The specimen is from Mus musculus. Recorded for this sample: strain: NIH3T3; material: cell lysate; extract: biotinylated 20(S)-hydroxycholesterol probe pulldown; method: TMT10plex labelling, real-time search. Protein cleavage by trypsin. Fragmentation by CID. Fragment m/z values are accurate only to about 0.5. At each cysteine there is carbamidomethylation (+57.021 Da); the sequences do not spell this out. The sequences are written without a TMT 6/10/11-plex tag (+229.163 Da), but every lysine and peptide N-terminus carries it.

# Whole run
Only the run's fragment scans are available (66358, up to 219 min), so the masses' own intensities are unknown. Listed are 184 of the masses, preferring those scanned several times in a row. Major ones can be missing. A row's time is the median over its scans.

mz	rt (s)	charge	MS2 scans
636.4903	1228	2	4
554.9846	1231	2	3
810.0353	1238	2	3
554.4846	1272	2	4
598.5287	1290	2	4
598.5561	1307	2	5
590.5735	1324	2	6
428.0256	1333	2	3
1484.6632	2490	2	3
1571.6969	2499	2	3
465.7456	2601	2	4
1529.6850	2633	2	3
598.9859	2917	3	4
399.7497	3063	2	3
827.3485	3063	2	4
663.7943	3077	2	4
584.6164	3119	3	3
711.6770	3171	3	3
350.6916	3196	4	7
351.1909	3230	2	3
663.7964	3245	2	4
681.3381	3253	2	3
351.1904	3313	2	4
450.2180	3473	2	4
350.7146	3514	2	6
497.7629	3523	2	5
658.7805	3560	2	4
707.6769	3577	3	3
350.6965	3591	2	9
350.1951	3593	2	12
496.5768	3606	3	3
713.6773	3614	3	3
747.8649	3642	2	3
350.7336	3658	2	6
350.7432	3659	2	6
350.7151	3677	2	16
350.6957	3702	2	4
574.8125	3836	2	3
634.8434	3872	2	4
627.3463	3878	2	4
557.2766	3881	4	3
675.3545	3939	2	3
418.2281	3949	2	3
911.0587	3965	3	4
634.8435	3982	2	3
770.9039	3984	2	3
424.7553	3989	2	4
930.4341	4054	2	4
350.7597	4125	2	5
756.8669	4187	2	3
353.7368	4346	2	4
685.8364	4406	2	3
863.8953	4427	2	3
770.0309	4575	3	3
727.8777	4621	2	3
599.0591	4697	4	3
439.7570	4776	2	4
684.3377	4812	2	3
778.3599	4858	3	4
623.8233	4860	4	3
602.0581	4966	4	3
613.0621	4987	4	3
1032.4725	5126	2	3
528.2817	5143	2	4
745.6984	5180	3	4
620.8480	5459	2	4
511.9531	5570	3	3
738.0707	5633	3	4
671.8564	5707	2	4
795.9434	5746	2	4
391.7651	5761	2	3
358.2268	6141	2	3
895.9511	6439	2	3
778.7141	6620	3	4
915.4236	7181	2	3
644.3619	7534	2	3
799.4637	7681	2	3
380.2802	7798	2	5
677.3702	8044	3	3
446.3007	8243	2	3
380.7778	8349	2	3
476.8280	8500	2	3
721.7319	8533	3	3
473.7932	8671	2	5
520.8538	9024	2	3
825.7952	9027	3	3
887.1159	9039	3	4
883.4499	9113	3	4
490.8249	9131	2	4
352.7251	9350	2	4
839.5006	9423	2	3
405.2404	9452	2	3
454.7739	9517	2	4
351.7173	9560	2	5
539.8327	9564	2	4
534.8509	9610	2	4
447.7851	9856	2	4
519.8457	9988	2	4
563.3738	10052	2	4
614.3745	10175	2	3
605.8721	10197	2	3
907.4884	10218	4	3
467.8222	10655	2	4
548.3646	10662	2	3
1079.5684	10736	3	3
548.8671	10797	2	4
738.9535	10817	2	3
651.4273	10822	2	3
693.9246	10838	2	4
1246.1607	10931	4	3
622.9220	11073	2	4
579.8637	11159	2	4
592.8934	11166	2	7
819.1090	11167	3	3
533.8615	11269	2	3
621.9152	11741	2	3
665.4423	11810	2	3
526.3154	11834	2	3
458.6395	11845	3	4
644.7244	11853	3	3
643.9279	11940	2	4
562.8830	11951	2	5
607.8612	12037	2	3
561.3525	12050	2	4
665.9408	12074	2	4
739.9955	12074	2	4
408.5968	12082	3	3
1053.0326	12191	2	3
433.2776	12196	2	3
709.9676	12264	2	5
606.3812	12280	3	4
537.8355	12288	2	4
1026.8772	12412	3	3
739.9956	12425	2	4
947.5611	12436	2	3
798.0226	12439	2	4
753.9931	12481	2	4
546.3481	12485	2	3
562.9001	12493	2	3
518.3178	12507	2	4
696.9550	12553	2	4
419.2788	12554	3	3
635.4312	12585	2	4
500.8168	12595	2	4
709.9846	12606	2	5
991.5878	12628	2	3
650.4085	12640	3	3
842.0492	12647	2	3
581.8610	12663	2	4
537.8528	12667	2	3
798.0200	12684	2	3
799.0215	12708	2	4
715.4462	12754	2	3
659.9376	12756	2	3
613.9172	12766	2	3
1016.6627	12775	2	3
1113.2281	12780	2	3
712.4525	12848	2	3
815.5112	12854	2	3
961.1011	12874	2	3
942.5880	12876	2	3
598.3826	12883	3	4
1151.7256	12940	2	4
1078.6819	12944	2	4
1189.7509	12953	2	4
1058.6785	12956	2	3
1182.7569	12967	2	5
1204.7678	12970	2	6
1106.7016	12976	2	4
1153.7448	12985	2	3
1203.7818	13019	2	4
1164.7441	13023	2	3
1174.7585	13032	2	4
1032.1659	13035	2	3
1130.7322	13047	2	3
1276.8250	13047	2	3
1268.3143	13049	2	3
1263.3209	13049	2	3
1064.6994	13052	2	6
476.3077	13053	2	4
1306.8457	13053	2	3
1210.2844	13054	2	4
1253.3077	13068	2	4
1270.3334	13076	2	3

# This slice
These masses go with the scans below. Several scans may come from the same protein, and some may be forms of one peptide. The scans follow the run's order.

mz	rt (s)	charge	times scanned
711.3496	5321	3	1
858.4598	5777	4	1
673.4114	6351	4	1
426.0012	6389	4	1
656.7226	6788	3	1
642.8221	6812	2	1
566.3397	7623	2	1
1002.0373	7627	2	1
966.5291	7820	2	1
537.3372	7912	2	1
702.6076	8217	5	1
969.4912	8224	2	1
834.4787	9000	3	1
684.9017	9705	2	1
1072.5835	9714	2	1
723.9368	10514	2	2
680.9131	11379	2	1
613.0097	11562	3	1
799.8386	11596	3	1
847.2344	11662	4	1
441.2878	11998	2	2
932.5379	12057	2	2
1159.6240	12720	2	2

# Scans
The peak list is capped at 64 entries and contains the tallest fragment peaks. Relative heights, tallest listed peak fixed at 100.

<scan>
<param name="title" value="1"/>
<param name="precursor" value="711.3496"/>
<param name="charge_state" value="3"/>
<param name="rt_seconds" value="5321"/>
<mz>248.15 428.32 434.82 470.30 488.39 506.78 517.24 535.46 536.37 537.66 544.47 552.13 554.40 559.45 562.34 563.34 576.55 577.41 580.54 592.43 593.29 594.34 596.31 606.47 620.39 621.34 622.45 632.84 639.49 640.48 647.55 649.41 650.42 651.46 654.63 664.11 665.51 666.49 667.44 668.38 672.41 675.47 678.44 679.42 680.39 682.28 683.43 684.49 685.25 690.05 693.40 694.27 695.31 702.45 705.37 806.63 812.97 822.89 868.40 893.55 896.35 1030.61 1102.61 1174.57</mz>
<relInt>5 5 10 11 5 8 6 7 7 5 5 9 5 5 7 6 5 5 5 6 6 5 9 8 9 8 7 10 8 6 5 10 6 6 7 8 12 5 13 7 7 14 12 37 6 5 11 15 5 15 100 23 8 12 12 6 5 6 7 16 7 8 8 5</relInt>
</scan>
Peaks accounted for:
* 806.63 = y7
* 893.55 = y8
* 1030.61 = y9
* 632.84 = y11^2
* 822.89 = y14^2
* 488.39 = b2
* 868.40 = b5
* 434.82 = b5^2
* 1102.61 = b7
* 552.13 = b7^2
* 620.39 = b8^2
* 664.11 = b9^2
* 812.97 = b12^2
* 470.30 = b2-H2O or b6^2
* 705.37 = precursor-H2O^3
Ranking:
1) EEHQDAYHSANLVFSR (confidence 0.99)
Source protein: Alpha-2-macroglobulin (A2M, Q7SIH1, Bos taurus), a common contaminant

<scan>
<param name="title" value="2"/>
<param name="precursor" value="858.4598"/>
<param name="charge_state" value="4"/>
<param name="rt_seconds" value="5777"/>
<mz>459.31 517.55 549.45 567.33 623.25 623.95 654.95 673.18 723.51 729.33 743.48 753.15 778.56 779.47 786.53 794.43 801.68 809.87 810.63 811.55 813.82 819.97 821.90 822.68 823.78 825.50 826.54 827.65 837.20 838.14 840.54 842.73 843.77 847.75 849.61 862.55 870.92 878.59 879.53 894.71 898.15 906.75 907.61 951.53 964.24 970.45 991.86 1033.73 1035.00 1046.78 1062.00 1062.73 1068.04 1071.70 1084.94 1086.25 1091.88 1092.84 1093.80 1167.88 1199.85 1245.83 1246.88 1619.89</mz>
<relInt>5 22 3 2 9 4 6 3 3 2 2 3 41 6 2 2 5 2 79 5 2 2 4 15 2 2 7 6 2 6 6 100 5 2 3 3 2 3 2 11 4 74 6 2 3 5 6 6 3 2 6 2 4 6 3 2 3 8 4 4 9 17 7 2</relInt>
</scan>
Peaks accounted for:
* 847.75 = y3
* 1033.73 = y5
* 517.55 = y5^2
* 1245.83 = y7
* 623.25 = y7^2
* 673.18 = y8^2
* 723.51 = y9^2
* 822.68 = y11^2
* 906.75 = y13^2
* 964.24 = y14^2
* 459.31 = b3
* 951.53 = b7
* 654.95 = b8^2
* 753.15 = b10^2
* 1619.89 = b11
* 810.63 = b11^2
* 894.71 = b13^2
* 1199.85 = b19^2
* 1246.88 = y7 M+1
Ranking:
1) GGDM[+15.9949]SEEKPVDPAPTTVPDGENKK (confidence 0.99)
Source protein: Thioredoxin-related transmembrane protein 2 (Tmx2, Q9D710)

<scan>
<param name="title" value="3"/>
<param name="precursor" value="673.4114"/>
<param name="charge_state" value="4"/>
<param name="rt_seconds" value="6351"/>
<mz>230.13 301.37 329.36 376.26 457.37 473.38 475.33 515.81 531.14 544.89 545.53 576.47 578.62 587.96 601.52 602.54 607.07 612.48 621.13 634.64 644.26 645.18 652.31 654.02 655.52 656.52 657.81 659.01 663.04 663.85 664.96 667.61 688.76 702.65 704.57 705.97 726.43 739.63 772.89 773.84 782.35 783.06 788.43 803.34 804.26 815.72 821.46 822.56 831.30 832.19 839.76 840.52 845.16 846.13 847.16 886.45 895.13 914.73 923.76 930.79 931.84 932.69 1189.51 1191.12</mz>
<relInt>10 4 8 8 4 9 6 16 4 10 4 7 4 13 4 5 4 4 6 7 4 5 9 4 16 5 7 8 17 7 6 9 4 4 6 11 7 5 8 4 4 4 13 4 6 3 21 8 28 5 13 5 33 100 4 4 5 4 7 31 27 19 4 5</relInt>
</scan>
Peaks accounted for:
* 376.26 = y1
* 475.33 = y2
* 576.47 = y3
* 704.57 = y4
* 930.79 = y6
* 831.30 = y10^2
* 788.43 = y14^3
* 329.36 = b1
* 515.81 = b5^2
* 621.13 = b7^2
* 702.65 = b8^2
* 587.96 = b9^3
* 772.89 = b14^3
* 655.52 = b4-H2O
* 301.37 = a1
* 705.97 = b12^3 or y12-H2O^3
Ranking:
1) VQTDKPIYKPEQTVK (confidence 0.99)
Source protein: Alpha-2-macroglobulin (A2M, Q7SIH1, Bos taurus), a common contaminant

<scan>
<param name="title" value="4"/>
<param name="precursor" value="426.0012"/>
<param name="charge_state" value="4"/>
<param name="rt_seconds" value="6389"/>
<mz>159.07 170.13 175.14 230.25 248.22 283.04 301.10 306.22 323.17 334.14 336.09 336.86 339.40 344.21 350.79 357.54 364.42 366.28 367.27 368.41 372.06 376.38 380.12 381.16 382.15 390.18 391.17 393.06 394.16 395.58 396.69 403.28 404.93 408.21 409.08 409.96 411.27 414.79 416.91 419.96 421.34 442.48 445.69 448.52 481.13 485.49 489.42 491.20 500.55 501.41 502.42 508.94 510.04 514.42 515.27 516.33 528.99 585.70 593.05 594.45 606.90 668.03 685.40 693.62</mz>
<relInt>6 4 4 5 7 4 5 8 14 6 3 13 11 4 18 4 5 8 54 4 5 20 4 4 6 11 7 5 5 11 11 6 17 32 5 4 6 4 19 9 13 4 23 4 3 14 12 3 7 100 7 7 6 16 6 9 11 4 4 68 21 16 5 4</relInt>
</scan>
Peaks accounted for:
* 376.38 = y1
* 489.42 = y2
* 421.34 = y5^2
* 501.41 = y6^2
* 594.45 = y7^2
* 668.03 = y8^2
* 367.27 = b1
* 514.42 = b2
* 350.79 = b3^2
* 606.90 = b7^2
* 159.07 = imm(W)
* 368.41 = b1 M+1
* 515.27 = b2 M+1
Ranking:
1) HFWCRPVIK (confidence 0.99)
Source protein: Large ribosomal subunit protein mL37 (Mrpl37, Q921S7)

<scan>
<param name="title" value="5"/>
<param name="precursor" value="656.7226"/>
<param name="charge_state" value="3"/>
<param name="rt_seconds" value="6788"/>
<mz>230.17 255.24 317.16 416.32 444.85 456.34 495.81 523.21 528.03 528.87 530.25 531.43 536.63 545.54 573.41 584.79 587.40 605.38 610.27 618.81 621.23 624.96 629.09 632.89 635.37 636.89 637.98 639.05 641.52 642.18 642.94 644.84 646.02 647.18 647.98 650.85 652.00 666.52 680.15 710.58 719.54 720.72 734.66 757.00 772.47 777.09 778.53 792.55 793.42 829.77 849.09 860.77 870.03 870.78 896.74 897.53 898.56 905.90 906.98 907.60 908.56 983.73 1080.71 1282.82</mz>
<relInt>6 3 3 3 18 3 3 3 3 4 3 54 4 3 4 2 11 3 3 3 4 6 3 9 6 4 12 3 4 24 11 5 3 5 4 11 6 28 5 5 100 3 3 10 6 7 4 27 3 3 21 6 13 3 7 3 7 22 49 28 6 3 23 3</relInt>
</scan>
Peaks accounted for:
* 416.32 = y3
* 666.52 = b4-H2O
* 642.18 = y5 or y10^2
Ranking:
1) ANLRPQRFLPEQLR as its M+1 isotope (confidence 0.55)
Source protein: Large ribosomal subunit protein mL37 (Mrpl37, Q921S7), if the peptide is right

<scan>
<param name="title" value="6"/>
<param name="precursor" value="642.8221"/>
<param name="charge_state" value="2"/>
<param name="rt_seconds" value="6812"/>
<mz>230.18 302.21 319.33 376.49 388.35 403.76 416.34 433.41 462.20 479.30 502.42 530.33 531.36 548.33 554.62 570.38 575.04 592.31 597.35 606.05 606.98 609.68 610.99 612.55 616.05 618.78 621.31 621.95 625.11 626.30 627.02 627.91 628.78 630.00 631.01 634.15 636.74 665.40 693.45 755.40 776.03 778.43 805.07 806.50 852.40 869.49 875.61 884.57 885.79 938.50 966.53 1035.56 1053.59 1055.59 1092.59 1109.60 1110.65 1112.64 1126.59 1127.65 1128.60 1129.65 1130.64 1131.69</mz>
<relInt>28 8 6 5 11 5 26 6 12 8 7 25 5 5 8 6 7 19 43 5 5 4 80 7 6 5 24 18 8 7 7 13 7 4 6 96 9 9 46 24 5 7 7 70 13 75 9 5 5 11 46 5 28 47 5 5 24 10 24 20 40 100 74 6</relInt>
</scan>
Peaks accounted for:
* 319.33 = y3
* 479.30 = y4
* 592.31 = y5
* 755.40 = y6
* 869.49 = y7
* 416.34 = b1
* 530.33 = b2
* 693.45 = b3
* 806.50 = b4
* 966.53 = b5
* 1053.59 = b6
* 1110.65 = b7
* 302.21 = y3-NH3
* 462.20 = y4-NH3
* 852.40 = y7-NH3
* 1035.56 = b6-H2O
* 1092.59 = b7-H2O
* 388.35 = a1
* 502.42 = a2
* 665.40 = a3
* 938.50 = a5
* 634.15 = precursor-H2O^2
* 531.36 = b2 M+1
Ranking:
1) WNYLCSGR (confidence 0.99)
Source protein: Solute carrier organic anion transporter family member 2A1 (Slco2a1, Q9EPT5)

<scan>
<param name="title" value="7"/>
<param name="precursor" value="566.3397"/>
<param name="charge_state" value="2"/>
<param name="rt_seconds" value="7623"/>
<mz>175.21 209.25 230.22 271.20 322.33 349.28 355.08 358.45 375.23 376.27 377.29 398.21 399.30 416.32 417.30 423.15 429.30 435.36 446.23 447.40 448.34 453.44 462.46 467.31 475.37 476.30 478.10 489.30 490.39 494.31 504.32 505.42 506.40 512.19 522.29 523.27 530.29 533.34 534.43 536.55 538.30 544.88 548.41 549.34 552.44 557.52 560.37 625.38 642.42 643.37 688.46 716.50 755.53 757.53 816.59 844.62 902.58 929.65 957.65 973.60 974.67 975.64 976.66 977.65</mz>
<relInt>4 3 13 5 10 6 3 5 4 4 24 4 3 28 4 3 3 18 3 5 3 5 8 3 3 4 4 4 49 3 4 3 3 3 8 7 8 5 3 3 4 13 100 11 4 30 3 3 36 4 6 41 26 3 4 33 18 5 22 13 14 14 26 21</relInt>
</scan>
Peaks accounted for:
* 175.21 = y1
* 416.32 = y3
* 642.42 = y5
* 755.53 = y6
* 377.29 = b1
* 490.39 = b2
* 716.50 = b4
* 844.62 = b5
* 957.65 = b6
* 271.20 = y2-NH3
* 625.38 = y5-NH3
* 349.28 = a1
* 462.46 = a2
* 688.46 = a4
* 929.65 = a6
* 557.52 = precursor-H2O^2
* 417.30 = y3 M+1
* 643.37 = y5 M+1
Ranking:
1) FLPEQLR (confidence 0.99)
Source protein: Large ribosomal subunit protein mL37 (Mrpl37, Q921S7)

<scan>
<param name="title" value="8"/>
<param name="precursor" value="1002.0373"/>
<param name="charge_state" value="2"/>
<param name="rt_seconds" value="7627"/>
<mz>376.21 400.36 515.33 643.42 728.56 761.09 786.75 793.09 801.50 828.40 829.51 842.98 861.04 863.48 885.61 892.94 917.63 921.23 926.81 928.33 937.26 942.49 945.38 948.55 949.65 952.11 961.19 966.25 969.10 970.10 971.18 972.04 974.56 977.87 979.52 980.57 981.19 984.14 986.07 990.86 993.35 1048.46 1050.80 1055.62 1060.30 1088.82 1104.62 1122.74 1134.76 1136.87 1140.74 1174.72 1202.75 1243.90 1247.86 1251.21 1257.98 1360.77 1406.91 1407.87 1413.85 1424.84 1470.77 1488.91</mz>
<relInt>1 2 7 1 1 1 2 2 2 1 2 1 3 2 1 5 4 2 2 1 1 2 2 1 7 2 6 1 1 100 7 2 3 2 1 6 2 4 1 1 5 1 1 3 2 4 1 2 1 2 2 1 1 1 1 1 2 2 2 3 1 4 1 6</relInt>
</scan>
Peaks accounted for:
* 1360.77 = y12
* 1488.91 = y13
* 400.36 = b2
* 515.33 = b3
* 829.51 = b6
* 942.49 = b7
* 1055.62 = b8
* 949.65 = b15^2
Ranking:
1) AVDQSVLLM[+15.9949]RPEAELS (confidence 0.99)
Source protein: Alpha-2-macroglobulin (A2M, Q7SIH1, Bos taurus), a common contaminant

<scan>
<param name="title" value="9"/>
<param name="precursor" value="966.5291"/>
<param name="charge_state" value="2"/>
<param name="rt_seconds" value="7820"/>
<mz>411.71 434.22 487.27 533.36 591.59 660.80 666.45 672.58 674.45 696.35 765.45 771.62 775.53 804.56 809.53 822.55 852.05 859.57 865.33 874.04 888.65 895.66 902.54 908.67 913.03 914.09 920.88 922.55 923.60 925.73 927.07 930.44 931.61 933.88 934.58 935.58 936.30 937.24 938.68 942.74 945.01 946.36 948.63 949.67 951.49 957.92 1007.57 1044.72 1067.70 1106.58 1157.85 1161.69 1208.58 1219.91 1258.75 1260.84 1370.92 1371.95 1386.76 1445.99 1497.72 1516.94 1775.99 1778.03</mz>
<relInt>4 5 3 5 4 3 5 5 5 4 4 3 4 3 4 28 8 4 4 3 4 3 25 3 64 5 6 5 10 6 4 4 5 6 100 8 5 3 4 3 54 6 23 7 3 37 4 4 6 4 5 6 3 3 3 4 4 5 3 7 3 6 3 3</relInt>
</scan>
Peaks accounted for:
* 674.45 = y8
* 775.53 = y9
* 888.65 = y10
* 1161.69 = y12
* 1260.84 = y13
* 1445.99 = y15
* 1516.94 = y16
* 487.27 = b3
* 672.58 = b5
* 771.62 = b6
* 931.61 = b7
* 1044.72 = b8
* 1157.85 = b9
* 1258.75 = b10
* 1386.76 = b12
* 1370.92 = y14-H2O
* 1371.95 = y14-NH3
* 957.92 = precursor-H2O^2
Ranking:
1) SVAGQVCLITGAGSGLGR (confidence 0.99)
Source protein: Retinol dehydrogenase 10 (Rdh10, Q8VCH7)

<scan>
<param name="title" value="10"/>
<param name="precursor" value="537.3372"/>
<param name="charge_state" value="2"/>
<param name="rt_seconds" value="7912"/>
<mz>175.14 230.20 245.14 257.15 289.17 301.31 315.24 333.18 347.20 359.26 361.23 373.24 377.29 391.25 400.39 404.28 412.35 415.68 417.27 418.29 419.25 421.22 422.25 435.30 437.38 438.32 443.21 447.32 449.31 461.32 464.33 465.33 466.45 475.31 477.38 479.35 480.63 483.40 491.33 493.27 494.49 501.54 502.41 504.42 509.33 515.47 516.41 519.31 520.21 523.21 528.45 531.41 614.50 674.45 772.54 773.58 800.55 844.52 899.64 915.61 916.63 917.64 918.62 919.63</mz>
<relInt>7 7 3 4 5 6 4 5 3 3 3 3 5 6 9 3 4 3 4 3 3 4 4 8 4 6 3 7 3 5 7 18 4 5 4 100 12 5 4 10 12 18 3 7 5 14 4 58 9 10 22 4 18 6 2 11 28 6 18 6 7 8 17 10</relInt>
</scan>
Peaks accounted for:
* 175.14 = y1
* 674.45 = y5
* 773.58 = y6
* 301.31 = b1
* 400.39 = b2
* 501.54 = b3
* 614.50 = b4
* 800.55 = b5
* 899.64 = b6
* 483.40 = b3-H2O
* 772.54 = a5
* 528.45 = precursor-H2O^2
* 502.41 = b3 M+1
Ranking:
1) AVTLWVR (confidence 0.98)
Source protein: GDP-fucose protein O-fucosyltransferase 1 (Pofut1, Q91ZW2)

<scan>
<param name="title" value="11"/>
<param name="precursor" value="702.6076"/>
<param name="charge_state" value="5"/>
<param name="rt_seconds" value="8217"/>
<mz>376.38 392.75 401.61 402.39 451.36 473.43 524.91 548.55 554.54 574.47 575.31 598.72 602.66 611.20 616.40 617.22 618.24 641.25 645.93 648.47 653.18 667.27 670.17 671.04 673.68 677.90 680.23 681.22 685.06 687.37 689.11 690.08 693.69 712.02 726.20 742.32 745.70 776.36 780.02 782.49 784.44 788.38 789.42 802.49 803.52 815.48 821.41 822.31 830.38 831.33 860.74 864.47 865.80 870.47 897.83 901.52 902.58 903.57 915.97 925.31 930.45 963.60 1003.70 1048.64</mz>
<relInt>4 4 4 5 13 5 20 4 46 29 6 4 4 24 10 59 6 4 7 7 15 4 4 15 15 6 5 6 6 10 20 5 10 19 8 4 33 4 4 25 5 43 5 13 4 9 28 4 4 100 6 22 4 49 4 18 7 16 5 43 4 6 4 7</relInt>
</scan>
Relative to scan 3, this peptide measures about 818.39 Da heavier. Recurring here: that scan's y1, y10^2 and y14^3. Moved by the same mass, divided by the ion's charge: scan 3's b5^2 to 925.31 (b12^2 here).
Peaks accounted for:
* 376.38 = y1
* 831.33 = y10^2
* 673.68 = y11^3
* 712.02 = y12^3
* 745.70 = y13^3
* 788.38 = y14^3
* 821.41 = y15^3
* 870.47 = y16^3
* 903.57 = y17^3
* 473.43 = b2
* 802.49 = b5
* 901.52 = b6
* 451.36 = b6^2
* 1048.64 = b7
* 524.91 = b7^2
* 925.31 = b12^2
* 687.37 = y4-NH3
* 784.44 = b5-H2O
* 574.47 = a3 or b8^2
* 689.11 = b10^2 or b4
* 782.49 = y9^2 or y14-H2O^3
* 815.48 = y5-H2O or y15-H2O^3
* 803.52 = b5 M+1
* 902.58 = b6 M+1
Ranking:
1) NEESLVFVQTDKPIYKPEQTVK (confidence 0.99)
Source protein: Alpha-2-macroglobulin (A2M, Q7SIH1, Bos taurus), a common contaminant

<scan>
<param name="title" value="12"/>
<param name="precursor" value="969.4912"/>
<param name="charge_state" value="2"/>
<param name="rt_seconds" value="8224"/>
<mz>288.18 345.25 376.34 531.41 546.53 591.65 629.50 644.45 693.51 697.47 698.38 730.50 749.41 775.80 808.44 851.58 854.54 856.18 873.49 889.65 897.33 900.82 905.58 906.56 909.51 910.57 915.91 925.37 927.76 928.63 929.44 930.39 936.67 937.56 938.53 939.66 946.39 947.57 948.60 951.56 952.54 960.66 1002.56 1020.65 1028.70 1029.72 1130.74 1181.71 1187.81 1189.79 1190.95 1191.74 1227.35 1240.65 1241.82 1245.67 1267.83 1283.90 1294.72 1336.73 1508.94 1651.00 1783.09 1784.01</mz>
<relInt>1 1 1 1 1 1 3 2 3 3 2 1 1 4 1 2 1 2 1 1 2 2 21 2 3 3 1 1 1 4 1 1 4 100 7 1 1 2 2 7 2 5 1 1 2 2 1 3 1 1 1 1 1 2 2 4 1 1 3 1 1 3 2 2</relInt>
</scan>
Peaks accounted for:
* 693.51 = y4
* 936.67 = y6
* 1245.67 = b8
* 960.66 = precursor-H2O^2
Ranking:
1) DM[+15.9949]YSFLQDM[+15.9949]GLK (confidence 0.90)
Source protein: Alpha-2-macroglobulin (A2M, Q7SIH1, Bos taurus), a common contaminant

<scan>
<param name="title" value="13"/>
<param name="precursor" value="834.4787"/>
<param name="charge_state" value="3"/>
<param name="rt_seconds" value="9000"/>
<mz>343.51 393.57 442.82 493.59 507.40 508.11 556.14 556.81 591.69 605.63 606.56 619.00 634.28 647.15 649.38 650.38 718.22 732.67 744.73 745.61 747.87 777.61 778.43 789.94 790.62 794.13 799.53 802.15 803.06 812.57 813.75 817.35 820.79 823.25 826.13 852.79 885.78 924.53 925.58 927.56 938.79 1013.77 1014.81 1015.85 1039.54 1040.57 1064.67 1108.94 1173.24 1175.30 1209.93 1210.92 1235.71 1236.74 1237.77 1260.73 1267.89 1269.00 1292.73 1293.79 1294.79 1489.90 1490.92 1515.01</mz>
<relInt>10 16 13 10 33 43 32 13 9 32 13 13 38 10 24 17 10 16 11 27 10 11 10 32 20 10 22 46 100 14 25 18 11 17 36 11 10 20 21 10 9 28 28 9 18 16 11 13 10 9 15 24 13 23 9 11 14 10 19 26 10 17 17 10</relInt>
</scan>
Peaks accounted for:
* 649.38 = y5
* 924.53 = y7
* 1039.54 = y8
* 1235.71 = y10
* 1292.73 = y11
* 647.15 = y11^2
* 393.57 = b3^2
* 442.82 = b4^2
* 1013.77 = b5
* 507.40 = b5^2
* 556.14 = b6^2
* 1209.93 = b7
* 605.63 = b7^2
* 634.28 = b8^2
* 789.94 = b11^2
Ranking:
1) KVVVEPVGPVDFQPETFR (confidence 0.99)
Source protein: Large ribosomal subunit protein mL37 (Mrpl37, Q921S7)

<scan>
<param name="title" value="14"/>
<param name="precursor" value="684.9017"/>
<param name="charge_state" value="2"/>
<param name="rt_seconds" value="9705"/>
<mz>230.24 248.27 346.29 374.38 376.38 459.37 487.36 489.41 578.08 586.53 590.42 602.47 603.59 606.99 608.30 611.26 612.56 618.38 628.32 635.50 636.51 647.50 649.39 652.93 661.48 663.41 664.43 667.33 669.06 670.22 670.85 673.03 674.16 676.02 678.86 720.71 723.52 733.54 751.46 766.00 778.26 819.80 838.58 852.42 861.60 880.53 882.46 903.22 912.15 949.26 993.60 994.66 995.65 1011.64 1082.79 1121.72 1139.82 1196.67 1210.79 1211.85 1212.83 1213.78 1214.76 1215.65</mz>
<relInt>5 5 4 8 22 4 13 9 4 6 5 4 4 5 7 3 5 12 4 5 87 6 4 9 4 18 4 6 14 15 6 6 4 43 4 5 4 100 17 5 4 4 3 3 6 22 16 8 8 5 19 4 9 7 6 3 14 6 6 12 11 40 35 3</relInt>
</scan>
Peaks accounted for:
* 376.38 = y1
* 489.41 = y2
* 636.51 = y3
* 751.46 = y4
* 882.46 = y5
* 995.65 = y6
* 1082.79 = y7
* 374.38 = b2
* 487.36 = b3
* 618.38 = b4
* 733.54 = b5
* 880.53 = b6
* 993.60 = b7
* 346.29 = a2
* 459.37 = a3
* 590.42 = a4
* 676.02 = precursor-H2O^2
* 994.66 = b7 M+1
Ranking:
1) GSLMDFIK (confidence 0.99)
Source protein: Solute carrier organic anion transporter family member 2A1 (Slco2a1, Q9EPT5)

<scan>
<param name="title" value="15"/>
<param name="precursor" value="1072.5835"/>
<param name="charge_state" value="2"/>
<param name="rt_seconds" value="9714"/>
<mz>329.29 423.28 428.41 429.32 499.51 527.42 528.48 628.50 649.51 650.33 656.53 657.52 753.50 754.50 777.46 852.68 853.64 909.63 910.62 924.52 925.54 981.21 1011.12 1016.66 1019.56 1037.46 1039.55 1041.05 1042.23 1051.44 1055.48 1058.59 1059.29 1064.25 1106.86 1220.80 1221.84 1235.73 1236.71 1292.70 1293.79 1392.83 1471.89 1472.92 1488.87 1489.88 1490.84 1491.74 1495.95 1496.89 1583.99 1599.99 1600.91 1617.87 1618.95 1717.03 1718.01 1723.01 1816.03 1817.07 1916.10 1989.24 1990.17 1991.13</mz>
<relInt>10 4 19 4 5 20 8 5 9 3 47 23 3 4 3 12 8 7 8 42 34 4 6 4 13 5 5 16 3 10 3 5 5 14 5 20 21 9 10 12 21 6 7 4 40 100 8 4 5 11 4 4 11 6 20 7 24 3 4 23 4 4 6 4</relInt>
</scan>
Against scan 13, the neutral mass is about 357.26 Da lighter. Shared peaks include scan 13's y5, y7, y8, y10 and y11. Shifted by that mass: that scan's b5 to 656.53 (b4 here), b7 to 852.68 (b6 here).
Peaks accounted for:
* 423.28 = y3
* 649.51 = y5
* 777.46 = y6
* 924.52 = y7
* 1039.55 = y8
* 1235.73 = y10
* 1292.70 = y11
* 1488.87 = y13
* 1617.87 = y14
* 1717.03 = y15
* 1816.03 = y16
* 329.29 = b1
* 428.41 = b2
* 527.42 = b3
* 656.53 = b4
* 753.50 = b5
* 852.68 = b6
* 909.63 = b7
* 1220.80 = b10
* 1495.95 = b12
* 1471.89 = y13-NH3
* 1599.99 = y14-H2O
* 1600.91 = y14-NH3
* 499.51 = a3
* 628.50 = a4
* 429.32 = b2 M+1
* 528.48 = b3 M+1
* 650.33 = y5 M+1
* 657.52 = b4 M+1
* 853.64 = b6 M+1
* 1472.92 = y13-NH3 M+1
Ranking:
1) VVVEPVGPVDFQPETFR (confidence 0.99)
Source protein: Large ribosomal subunit protein mL37 (Mrpl37, Q921S7)

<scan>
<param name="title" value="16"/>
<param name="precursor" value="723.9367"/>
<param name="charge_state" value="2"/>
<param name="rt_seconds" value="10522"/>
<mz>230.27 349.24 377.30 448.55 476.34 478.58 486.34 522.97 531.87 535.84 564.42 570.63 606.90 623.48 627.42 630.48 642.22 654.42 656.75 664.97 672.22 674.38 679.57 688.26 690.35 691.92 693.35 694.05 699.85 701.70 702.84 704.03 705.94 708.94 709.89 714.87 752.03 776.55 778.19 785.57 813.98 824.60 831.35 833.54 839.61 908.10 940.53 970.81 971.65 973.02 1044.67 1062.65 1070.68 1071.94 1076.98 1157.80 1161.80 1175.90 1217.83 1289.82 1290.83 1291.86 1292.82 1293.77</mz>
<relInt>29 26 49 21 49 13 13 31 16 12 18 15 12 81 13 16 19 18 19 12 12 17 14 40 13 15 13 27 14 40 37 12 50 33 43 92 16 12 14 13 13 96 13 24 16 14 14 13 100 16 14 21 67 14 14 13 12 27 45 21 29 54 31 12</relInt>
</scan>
Peaks accounted for:
* 486.34 = y4
* 824.60 = y7
* 971.65 = y8
* 1070.68 = y9
* 535.84 = y9^2
* 377.30 = b1
* 476.34 = b2
* 623.48 = b3
* 833.54 = b5
* 1062.65 = b7
* 1175.90 = b8
* 1044.67 = b7-H2O
* 1157.80 = b8-H2O
* 349.24 = a1
* 714.87 = precursor-H2O^2
Ranking:
1) FVFPLQTIPR (confidence 0.99)
Source protein: Solute carrier organic anion transporter family member 2A1 (Slco2a1, Q9EPT5)

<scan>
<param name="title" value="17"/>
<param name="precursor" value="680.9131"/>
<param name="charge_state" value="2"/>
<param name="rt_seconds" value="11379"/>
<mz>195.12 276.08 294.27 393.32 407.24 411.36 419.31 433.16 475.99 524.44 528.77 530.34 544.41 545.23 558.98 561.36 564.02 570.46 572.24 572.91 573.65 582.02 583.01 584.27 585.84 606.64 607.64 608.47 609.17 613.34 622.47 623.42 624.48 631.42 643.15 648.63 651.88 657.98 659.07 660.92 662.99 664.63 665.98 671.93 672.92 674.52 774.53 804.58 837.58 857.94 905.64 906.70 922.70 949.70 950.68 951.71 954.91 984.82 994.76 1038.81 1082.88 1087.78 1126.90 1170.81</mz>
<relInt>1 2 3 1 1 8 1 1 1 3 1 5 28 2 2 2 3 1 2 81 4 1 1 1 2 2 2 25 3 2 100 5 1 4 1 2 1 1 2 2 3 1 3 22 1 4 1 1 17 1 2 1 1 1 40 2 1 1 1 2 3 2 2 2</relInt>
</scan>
Peaks accounted for:
* 411.36 = y4
* 524.44 = y5
* 561.36 = b3
* 674.52 = b4
* 837.58 = b5
* 950.68 = b6
* 1087.78 = b7
* 572.91 = b8^2
* 622.47 = b9^2
* 544.41 = b7^2 or b3-NH3
* 671.93 = precursor-H2O^2
* 951.71 = b6 M+1
Ranking:
1) FLALYLHGVV (confidence 0.99)
Source protein: Large ribosomal subunit protein mL37 (Mrpl37, Q921S7)

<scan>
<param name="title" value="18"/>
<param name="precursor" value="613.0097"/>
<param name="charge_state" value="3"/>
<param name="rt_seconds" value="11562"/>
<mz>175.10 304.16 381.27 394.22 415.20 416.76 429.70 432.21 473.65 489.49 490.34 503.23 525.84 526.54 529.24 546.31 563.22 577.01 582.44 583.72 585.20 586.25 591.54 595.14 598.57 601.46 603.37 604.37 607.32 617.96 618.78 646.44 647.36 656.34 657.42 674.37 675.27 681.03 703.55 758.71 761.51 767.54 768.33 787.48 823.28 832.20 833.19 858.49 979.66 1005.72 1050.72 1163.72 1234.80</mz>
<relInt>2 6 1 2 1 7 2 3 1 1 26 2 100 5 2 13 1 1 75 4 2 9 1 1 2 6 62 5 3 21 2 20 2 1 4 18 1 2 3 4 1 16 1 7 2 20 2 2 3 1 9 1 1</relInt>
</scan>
Peaks accounted for:
* 304.16 = y2
* 432.21 = y3
* 546.31 = y4
* 603.37 = y5
* 674.37 = y6
* 787.48 = y7
* 858.49 = y8
* 429.70 = y8^2
* 416.76 = b6^2
* 979.66 = b7
* 490.34 = b7^2
* 1050.72 = b8
* 525.84 = b8^2
* 1163.72 = b9
* 582.44 = b9^2
* 1234.80 = b10
* 617.96 = b10^2
* 646.44 = b11^2
* 767.54 = b13^2
* 832.20 = b14^2
* 586.25 = y5-NH3
* 657.42 = y6-NH3
* 758.71 = b13-H2O^2
* 607.32 = precursor-H2O^3
* 604.37 = y5 M+1
* 675.27 = y6 M+1
Ranking:
1) ALLAYAFALAGNQER (confidence 0.99)
Source protein: Alpha-2-macroglobulin (A2M, Q7SIH1, Bos taurus), a common contaminant

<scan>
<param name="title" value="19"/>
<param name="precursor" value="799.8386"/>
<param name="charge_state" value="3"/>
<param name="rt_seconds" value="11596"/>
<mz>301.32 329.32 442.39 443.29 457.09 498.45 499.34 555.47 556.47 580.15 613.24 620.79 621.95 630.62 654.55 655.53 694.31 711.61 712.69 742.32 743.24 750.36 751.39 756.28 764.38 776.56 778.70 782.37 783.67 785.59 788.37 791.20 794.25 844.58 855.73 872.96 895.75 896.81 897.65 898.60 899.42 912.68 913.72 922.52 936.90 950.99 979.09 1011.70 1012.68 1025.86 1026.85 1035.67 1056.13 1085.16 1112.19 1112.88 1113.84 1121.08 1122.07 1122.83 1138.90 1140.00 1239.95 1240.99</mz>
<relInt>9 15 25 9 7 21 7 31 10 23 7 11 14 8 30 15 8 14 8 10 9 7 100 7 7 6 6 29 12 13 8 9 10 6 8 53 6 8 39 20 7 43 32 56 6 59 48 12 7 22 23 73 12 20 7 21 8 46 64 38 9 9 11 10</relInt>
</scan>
Peaks accounted for:
* 498.45 = y4
* 855.73 = y5
* 912.68 = y6
* 1025.86 = y7
* 1138.90 = y8
* 1239.95 = y9
* 620.79 = y9^2
* 694.31 = y10^2
* 751.39 = y11^2
* 872.96 = y14^2
* 922.52 = y15^2
* 979.09 = y16^2
* 329.32 = b1
* 442.39 = b2
* 555.47 = b3
* 654.55 = b4
* 711.61 = b5
* 897.65 = b7
* 1011.70 = b8
* 580.15 = b9^2
* 630.62 = b10^2
* 950.99 = b14^2
* 1056.13 = b16^2
* 1112.19 = b17^2
* 895.75 = y6-NH3
* 301.32 = a1
* 794.25 = precursor-H2O^3
* 443.29 = b2 M+1
* 499.34 = y4 M+1
* 556.47 = b3 M+1
* 655.53 = b4 M+1
* 712.69 = b5 M+1
* 898.60 = b7 M+1
* 1012.68 = b8 M+1
* 1240.99 = y9 M+1
Ranking:
1) VLLVGADNFTLLGKPLLR (confidence 0.99)
Source protein: Large ribosomal subunit protein bL21m (Mrpl21, Q9D1N9)

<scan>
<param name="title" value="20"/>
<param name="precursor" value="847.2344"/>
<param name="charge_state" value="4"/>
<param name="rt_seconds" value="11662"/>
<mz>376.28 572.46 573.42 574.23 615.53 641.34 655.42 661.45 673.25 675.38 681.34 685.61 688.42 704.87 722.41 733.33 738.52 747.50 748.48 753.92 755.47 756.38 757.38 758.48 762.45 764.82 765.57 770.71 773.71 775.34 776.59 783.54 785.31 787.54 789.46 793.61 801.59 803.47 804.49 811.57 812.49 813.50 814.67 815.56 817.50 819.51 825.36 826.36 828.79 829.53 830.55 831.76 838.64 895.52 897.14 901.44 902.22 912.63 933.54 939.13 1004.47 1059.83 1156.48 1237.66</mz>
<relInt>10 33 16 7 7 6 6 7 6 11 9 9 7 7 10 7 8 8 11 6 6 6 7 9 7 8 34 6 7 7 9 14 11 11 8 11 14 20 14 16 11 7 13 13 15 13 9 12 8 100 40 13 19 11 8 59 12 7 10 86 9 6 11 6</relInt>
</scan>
Peaks accounted for:
* 376.28 = y1
* 572.46 = y3
* 685.61 = y4
* 912.63 = y6
* 829.53 = b6
* 1237.66 = b21^2
* 895.52 = y6-NH3
* 811.57 = b13-H2O^2 or b6-H2O
* 573.42 = y3 M+1
* 830.55 = b6 M+1
Ranking:
1) AVDQSVLLMRPEAELSAATVYNLLPVK (confidence 0.90)
Source protein: Alpha-2-macroglobulin (A2M, Q7SIH1, Bos taurus), a common contaminant

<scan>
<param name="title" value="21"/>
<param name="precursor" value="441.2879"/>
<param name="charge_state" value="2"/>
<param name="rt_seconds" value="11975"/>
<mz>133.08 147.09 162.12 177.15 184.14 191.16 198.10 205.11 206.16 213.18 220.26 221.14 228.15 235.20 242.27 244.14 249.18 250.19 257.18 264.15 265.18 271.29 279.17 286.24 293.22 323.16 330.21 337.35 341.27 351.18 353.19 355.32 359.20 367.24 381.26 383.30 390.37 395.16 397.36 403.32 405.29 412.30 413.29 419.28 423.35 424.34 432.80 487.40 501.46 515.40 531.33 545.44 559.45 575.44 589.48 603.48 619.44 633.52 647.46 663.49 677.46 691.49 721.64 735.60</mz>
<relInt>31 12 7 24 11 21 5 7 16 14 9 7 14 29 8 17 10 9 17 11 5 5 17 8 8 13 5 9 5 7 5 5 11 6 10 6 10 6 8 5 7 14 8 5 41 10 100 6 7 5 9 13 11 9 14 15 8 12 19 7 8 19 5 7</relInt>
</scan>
Peaks accounted for: -
Ranking: not identified

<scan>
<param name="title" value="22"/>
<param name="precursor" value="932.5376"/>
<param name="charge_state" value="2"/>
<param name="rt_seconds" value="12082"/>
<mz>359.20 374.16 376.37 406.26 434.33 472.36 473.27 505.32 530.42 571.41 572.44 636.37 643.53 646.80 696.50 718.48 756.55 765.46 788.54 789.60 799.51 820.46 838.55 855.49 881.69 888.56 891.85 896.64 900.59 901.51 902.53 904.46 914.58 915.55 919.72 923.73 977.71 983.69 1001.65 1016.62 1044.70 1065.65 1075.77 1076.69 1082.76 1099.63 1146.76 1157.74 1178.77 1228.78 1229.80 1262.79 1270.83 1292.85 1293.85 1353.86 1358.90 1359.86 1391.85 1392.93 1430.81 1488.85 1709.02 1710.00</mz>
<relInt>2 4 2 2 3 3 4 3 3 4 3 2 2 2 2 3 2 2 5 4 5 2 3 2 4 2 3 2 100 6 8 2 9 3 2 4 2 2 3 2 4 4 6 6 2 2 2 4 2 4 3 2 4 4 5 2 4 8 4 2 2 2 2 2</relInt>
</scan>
Peaks accounted for:
* 376.37 = y1
* 983.69 = y6
* 1293.85 = y8
* 472.36 = b2
* 571.41 = b3
* 718.48 = b4
* 881.69 = b5
* 1044.70 = b6
* 1157.74 = b7
* 1270.83 = b8
* 923.73 = precursor-H2O^2
Ranking:
1) ELVFYYLIM[+15.9949]AK (confidence 0.90)
Source protein: Alpha-2-macroglobulin (A2M, Q7SIH1, Bos taurus), a common contaminant

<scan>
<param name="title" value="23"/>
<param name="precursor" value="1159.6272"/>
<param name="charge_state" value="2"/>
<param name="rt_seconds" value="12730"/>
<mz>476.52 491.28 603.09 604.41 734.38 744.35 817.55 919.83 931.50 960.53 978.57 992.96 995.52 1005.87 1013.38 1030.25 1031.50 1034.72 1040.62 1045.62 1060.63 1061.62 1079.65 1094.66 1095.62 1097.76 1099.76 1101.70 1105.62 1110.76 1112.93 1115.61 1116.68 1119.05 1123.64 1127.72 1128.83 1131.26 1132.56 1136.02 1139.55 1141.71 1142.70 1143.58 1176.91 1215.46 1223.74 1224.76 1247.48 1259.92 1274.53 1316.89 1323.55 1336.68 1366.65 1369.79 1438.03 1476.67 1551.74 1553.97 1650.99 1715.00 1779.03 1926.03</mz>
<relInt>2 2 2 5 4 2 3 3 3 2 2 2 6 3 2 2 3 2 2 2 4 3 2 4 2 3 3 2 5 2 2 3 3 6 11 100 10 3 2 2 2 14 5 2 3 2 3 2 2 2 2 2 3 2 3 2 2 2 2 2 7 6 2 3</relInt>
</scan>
Peaks accounted for:
* 734.38 = y6
* 1323.55 = y11
* 1715.00 = y14
* 476.52 = b2
* 604.41 = b3
* 1094.66 = b7
* 1223.74 = b8
* 1336.68 = b9
* 978.57 = b6-NH3
Ranking:
1) VFQPFFVELTM[+15.9949]PYSVIR (confidence 0.90)
Source protein: Alpha-2-macroglobulin (A2M, Q7SIH1, Bos taurus), a common contaminant

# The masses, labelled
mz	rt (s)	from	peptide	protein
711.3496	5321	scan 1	EEHQDAYHSANLVFSR	A2M of Bos taurus, a contaminant
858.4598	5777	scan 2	GGDM[+15.9949]SEEKPVDPAPTTVPDGENKK	Tmx2
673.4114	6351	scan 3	VQTDKPIYKPEQTVK	A2M of Bos taurus, a contaminant
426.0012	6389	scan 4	HFWCRPVIK	Mrpl37
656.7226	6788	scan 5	ANLRPQRFLPEQLR as its M+1 isotope (uncertain)	Mrpl37, if the peptide is right
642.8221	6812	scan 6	WNYLCSGR	Slco2a1
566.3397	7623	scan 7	FLPEQLR	Mrpl37
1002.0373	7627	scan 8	AVDQSVLLM[+15.9949]RPEAELS	A2M of Bos taurus, a contaminant
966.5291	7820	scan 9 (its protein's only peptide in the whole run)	SVAGQVCLITGAGSGLGR	Rdh10 (rests on one peptide)
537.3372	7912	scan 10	AVTLWVR	Pofut1
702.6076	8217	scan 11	NEESLVFVQTDKPIYKPEQTVK	A2M of Bos taurus, a contaminant
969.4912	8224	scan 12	DM[+15.9949]YSFLQDM[+15.9949]GLK	A2M of Bos taurus, a contaminant
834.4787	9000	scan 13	KVVVEPVGPVDFQPETFR	Mrpl37
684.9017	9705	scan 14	GSLMDFIK	Slco2a1
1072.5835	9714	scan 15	VVVEPVGPVDFQPETFR	Mrpl37
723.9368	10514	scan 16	FVFPLQTIPR	Slco2a1
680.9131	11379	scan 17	FLALYLHGVV	Mrpl37
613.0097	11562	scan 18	ALLAYAFALAGNQER	A2M of Bos taurus, a contaminant
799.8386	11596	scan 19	VLLVGADNFTLLGKPLLR	Mrpl21
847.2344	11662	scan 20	AVDQSVLLMRPEAELSAATVYNLLPVK	A2M of Bos taurus, a contaminant
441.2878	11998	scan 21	unknown	-
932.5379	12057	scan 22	ELVFYYLIM[+15.9949]AK	A2M of Bos taurus, a contaminant
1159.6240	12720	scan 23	VFQPFFVELTM[+15.9949]PYSVIR	A2M of Bos taurus, a contaminant

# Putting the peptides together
- Scans 1, 3, 8, 11, 12, 18, 20, 22 and 23: 9 peptides of Alpha-2-macroglobulin (A2M, Q7SIH1, Bos taurus), a common contaminant. These scans cover residues 124-145, 439-454, 492-502, 599-625, 667-678, 790-806 and 1185-1199 of its 1510 residues.
- Scans 4, 7, 13, 15 and 17: 5 peptides of Large ribosomal subunit protein mL37 (Mrpl37, Q921S7). These scans cover residues 304-310, 385-393, 395-412 and 414-423 of its 423 residues. Scan 5 may belong here too.
- Scans 6, 14 and 16: 3 peptides of Solute carrier organic anion transporter family member 2A1 (Slco2a1, Q9EPT5). These scans cover residues 305-312, 389-398 and 582-589 of its 643 residues.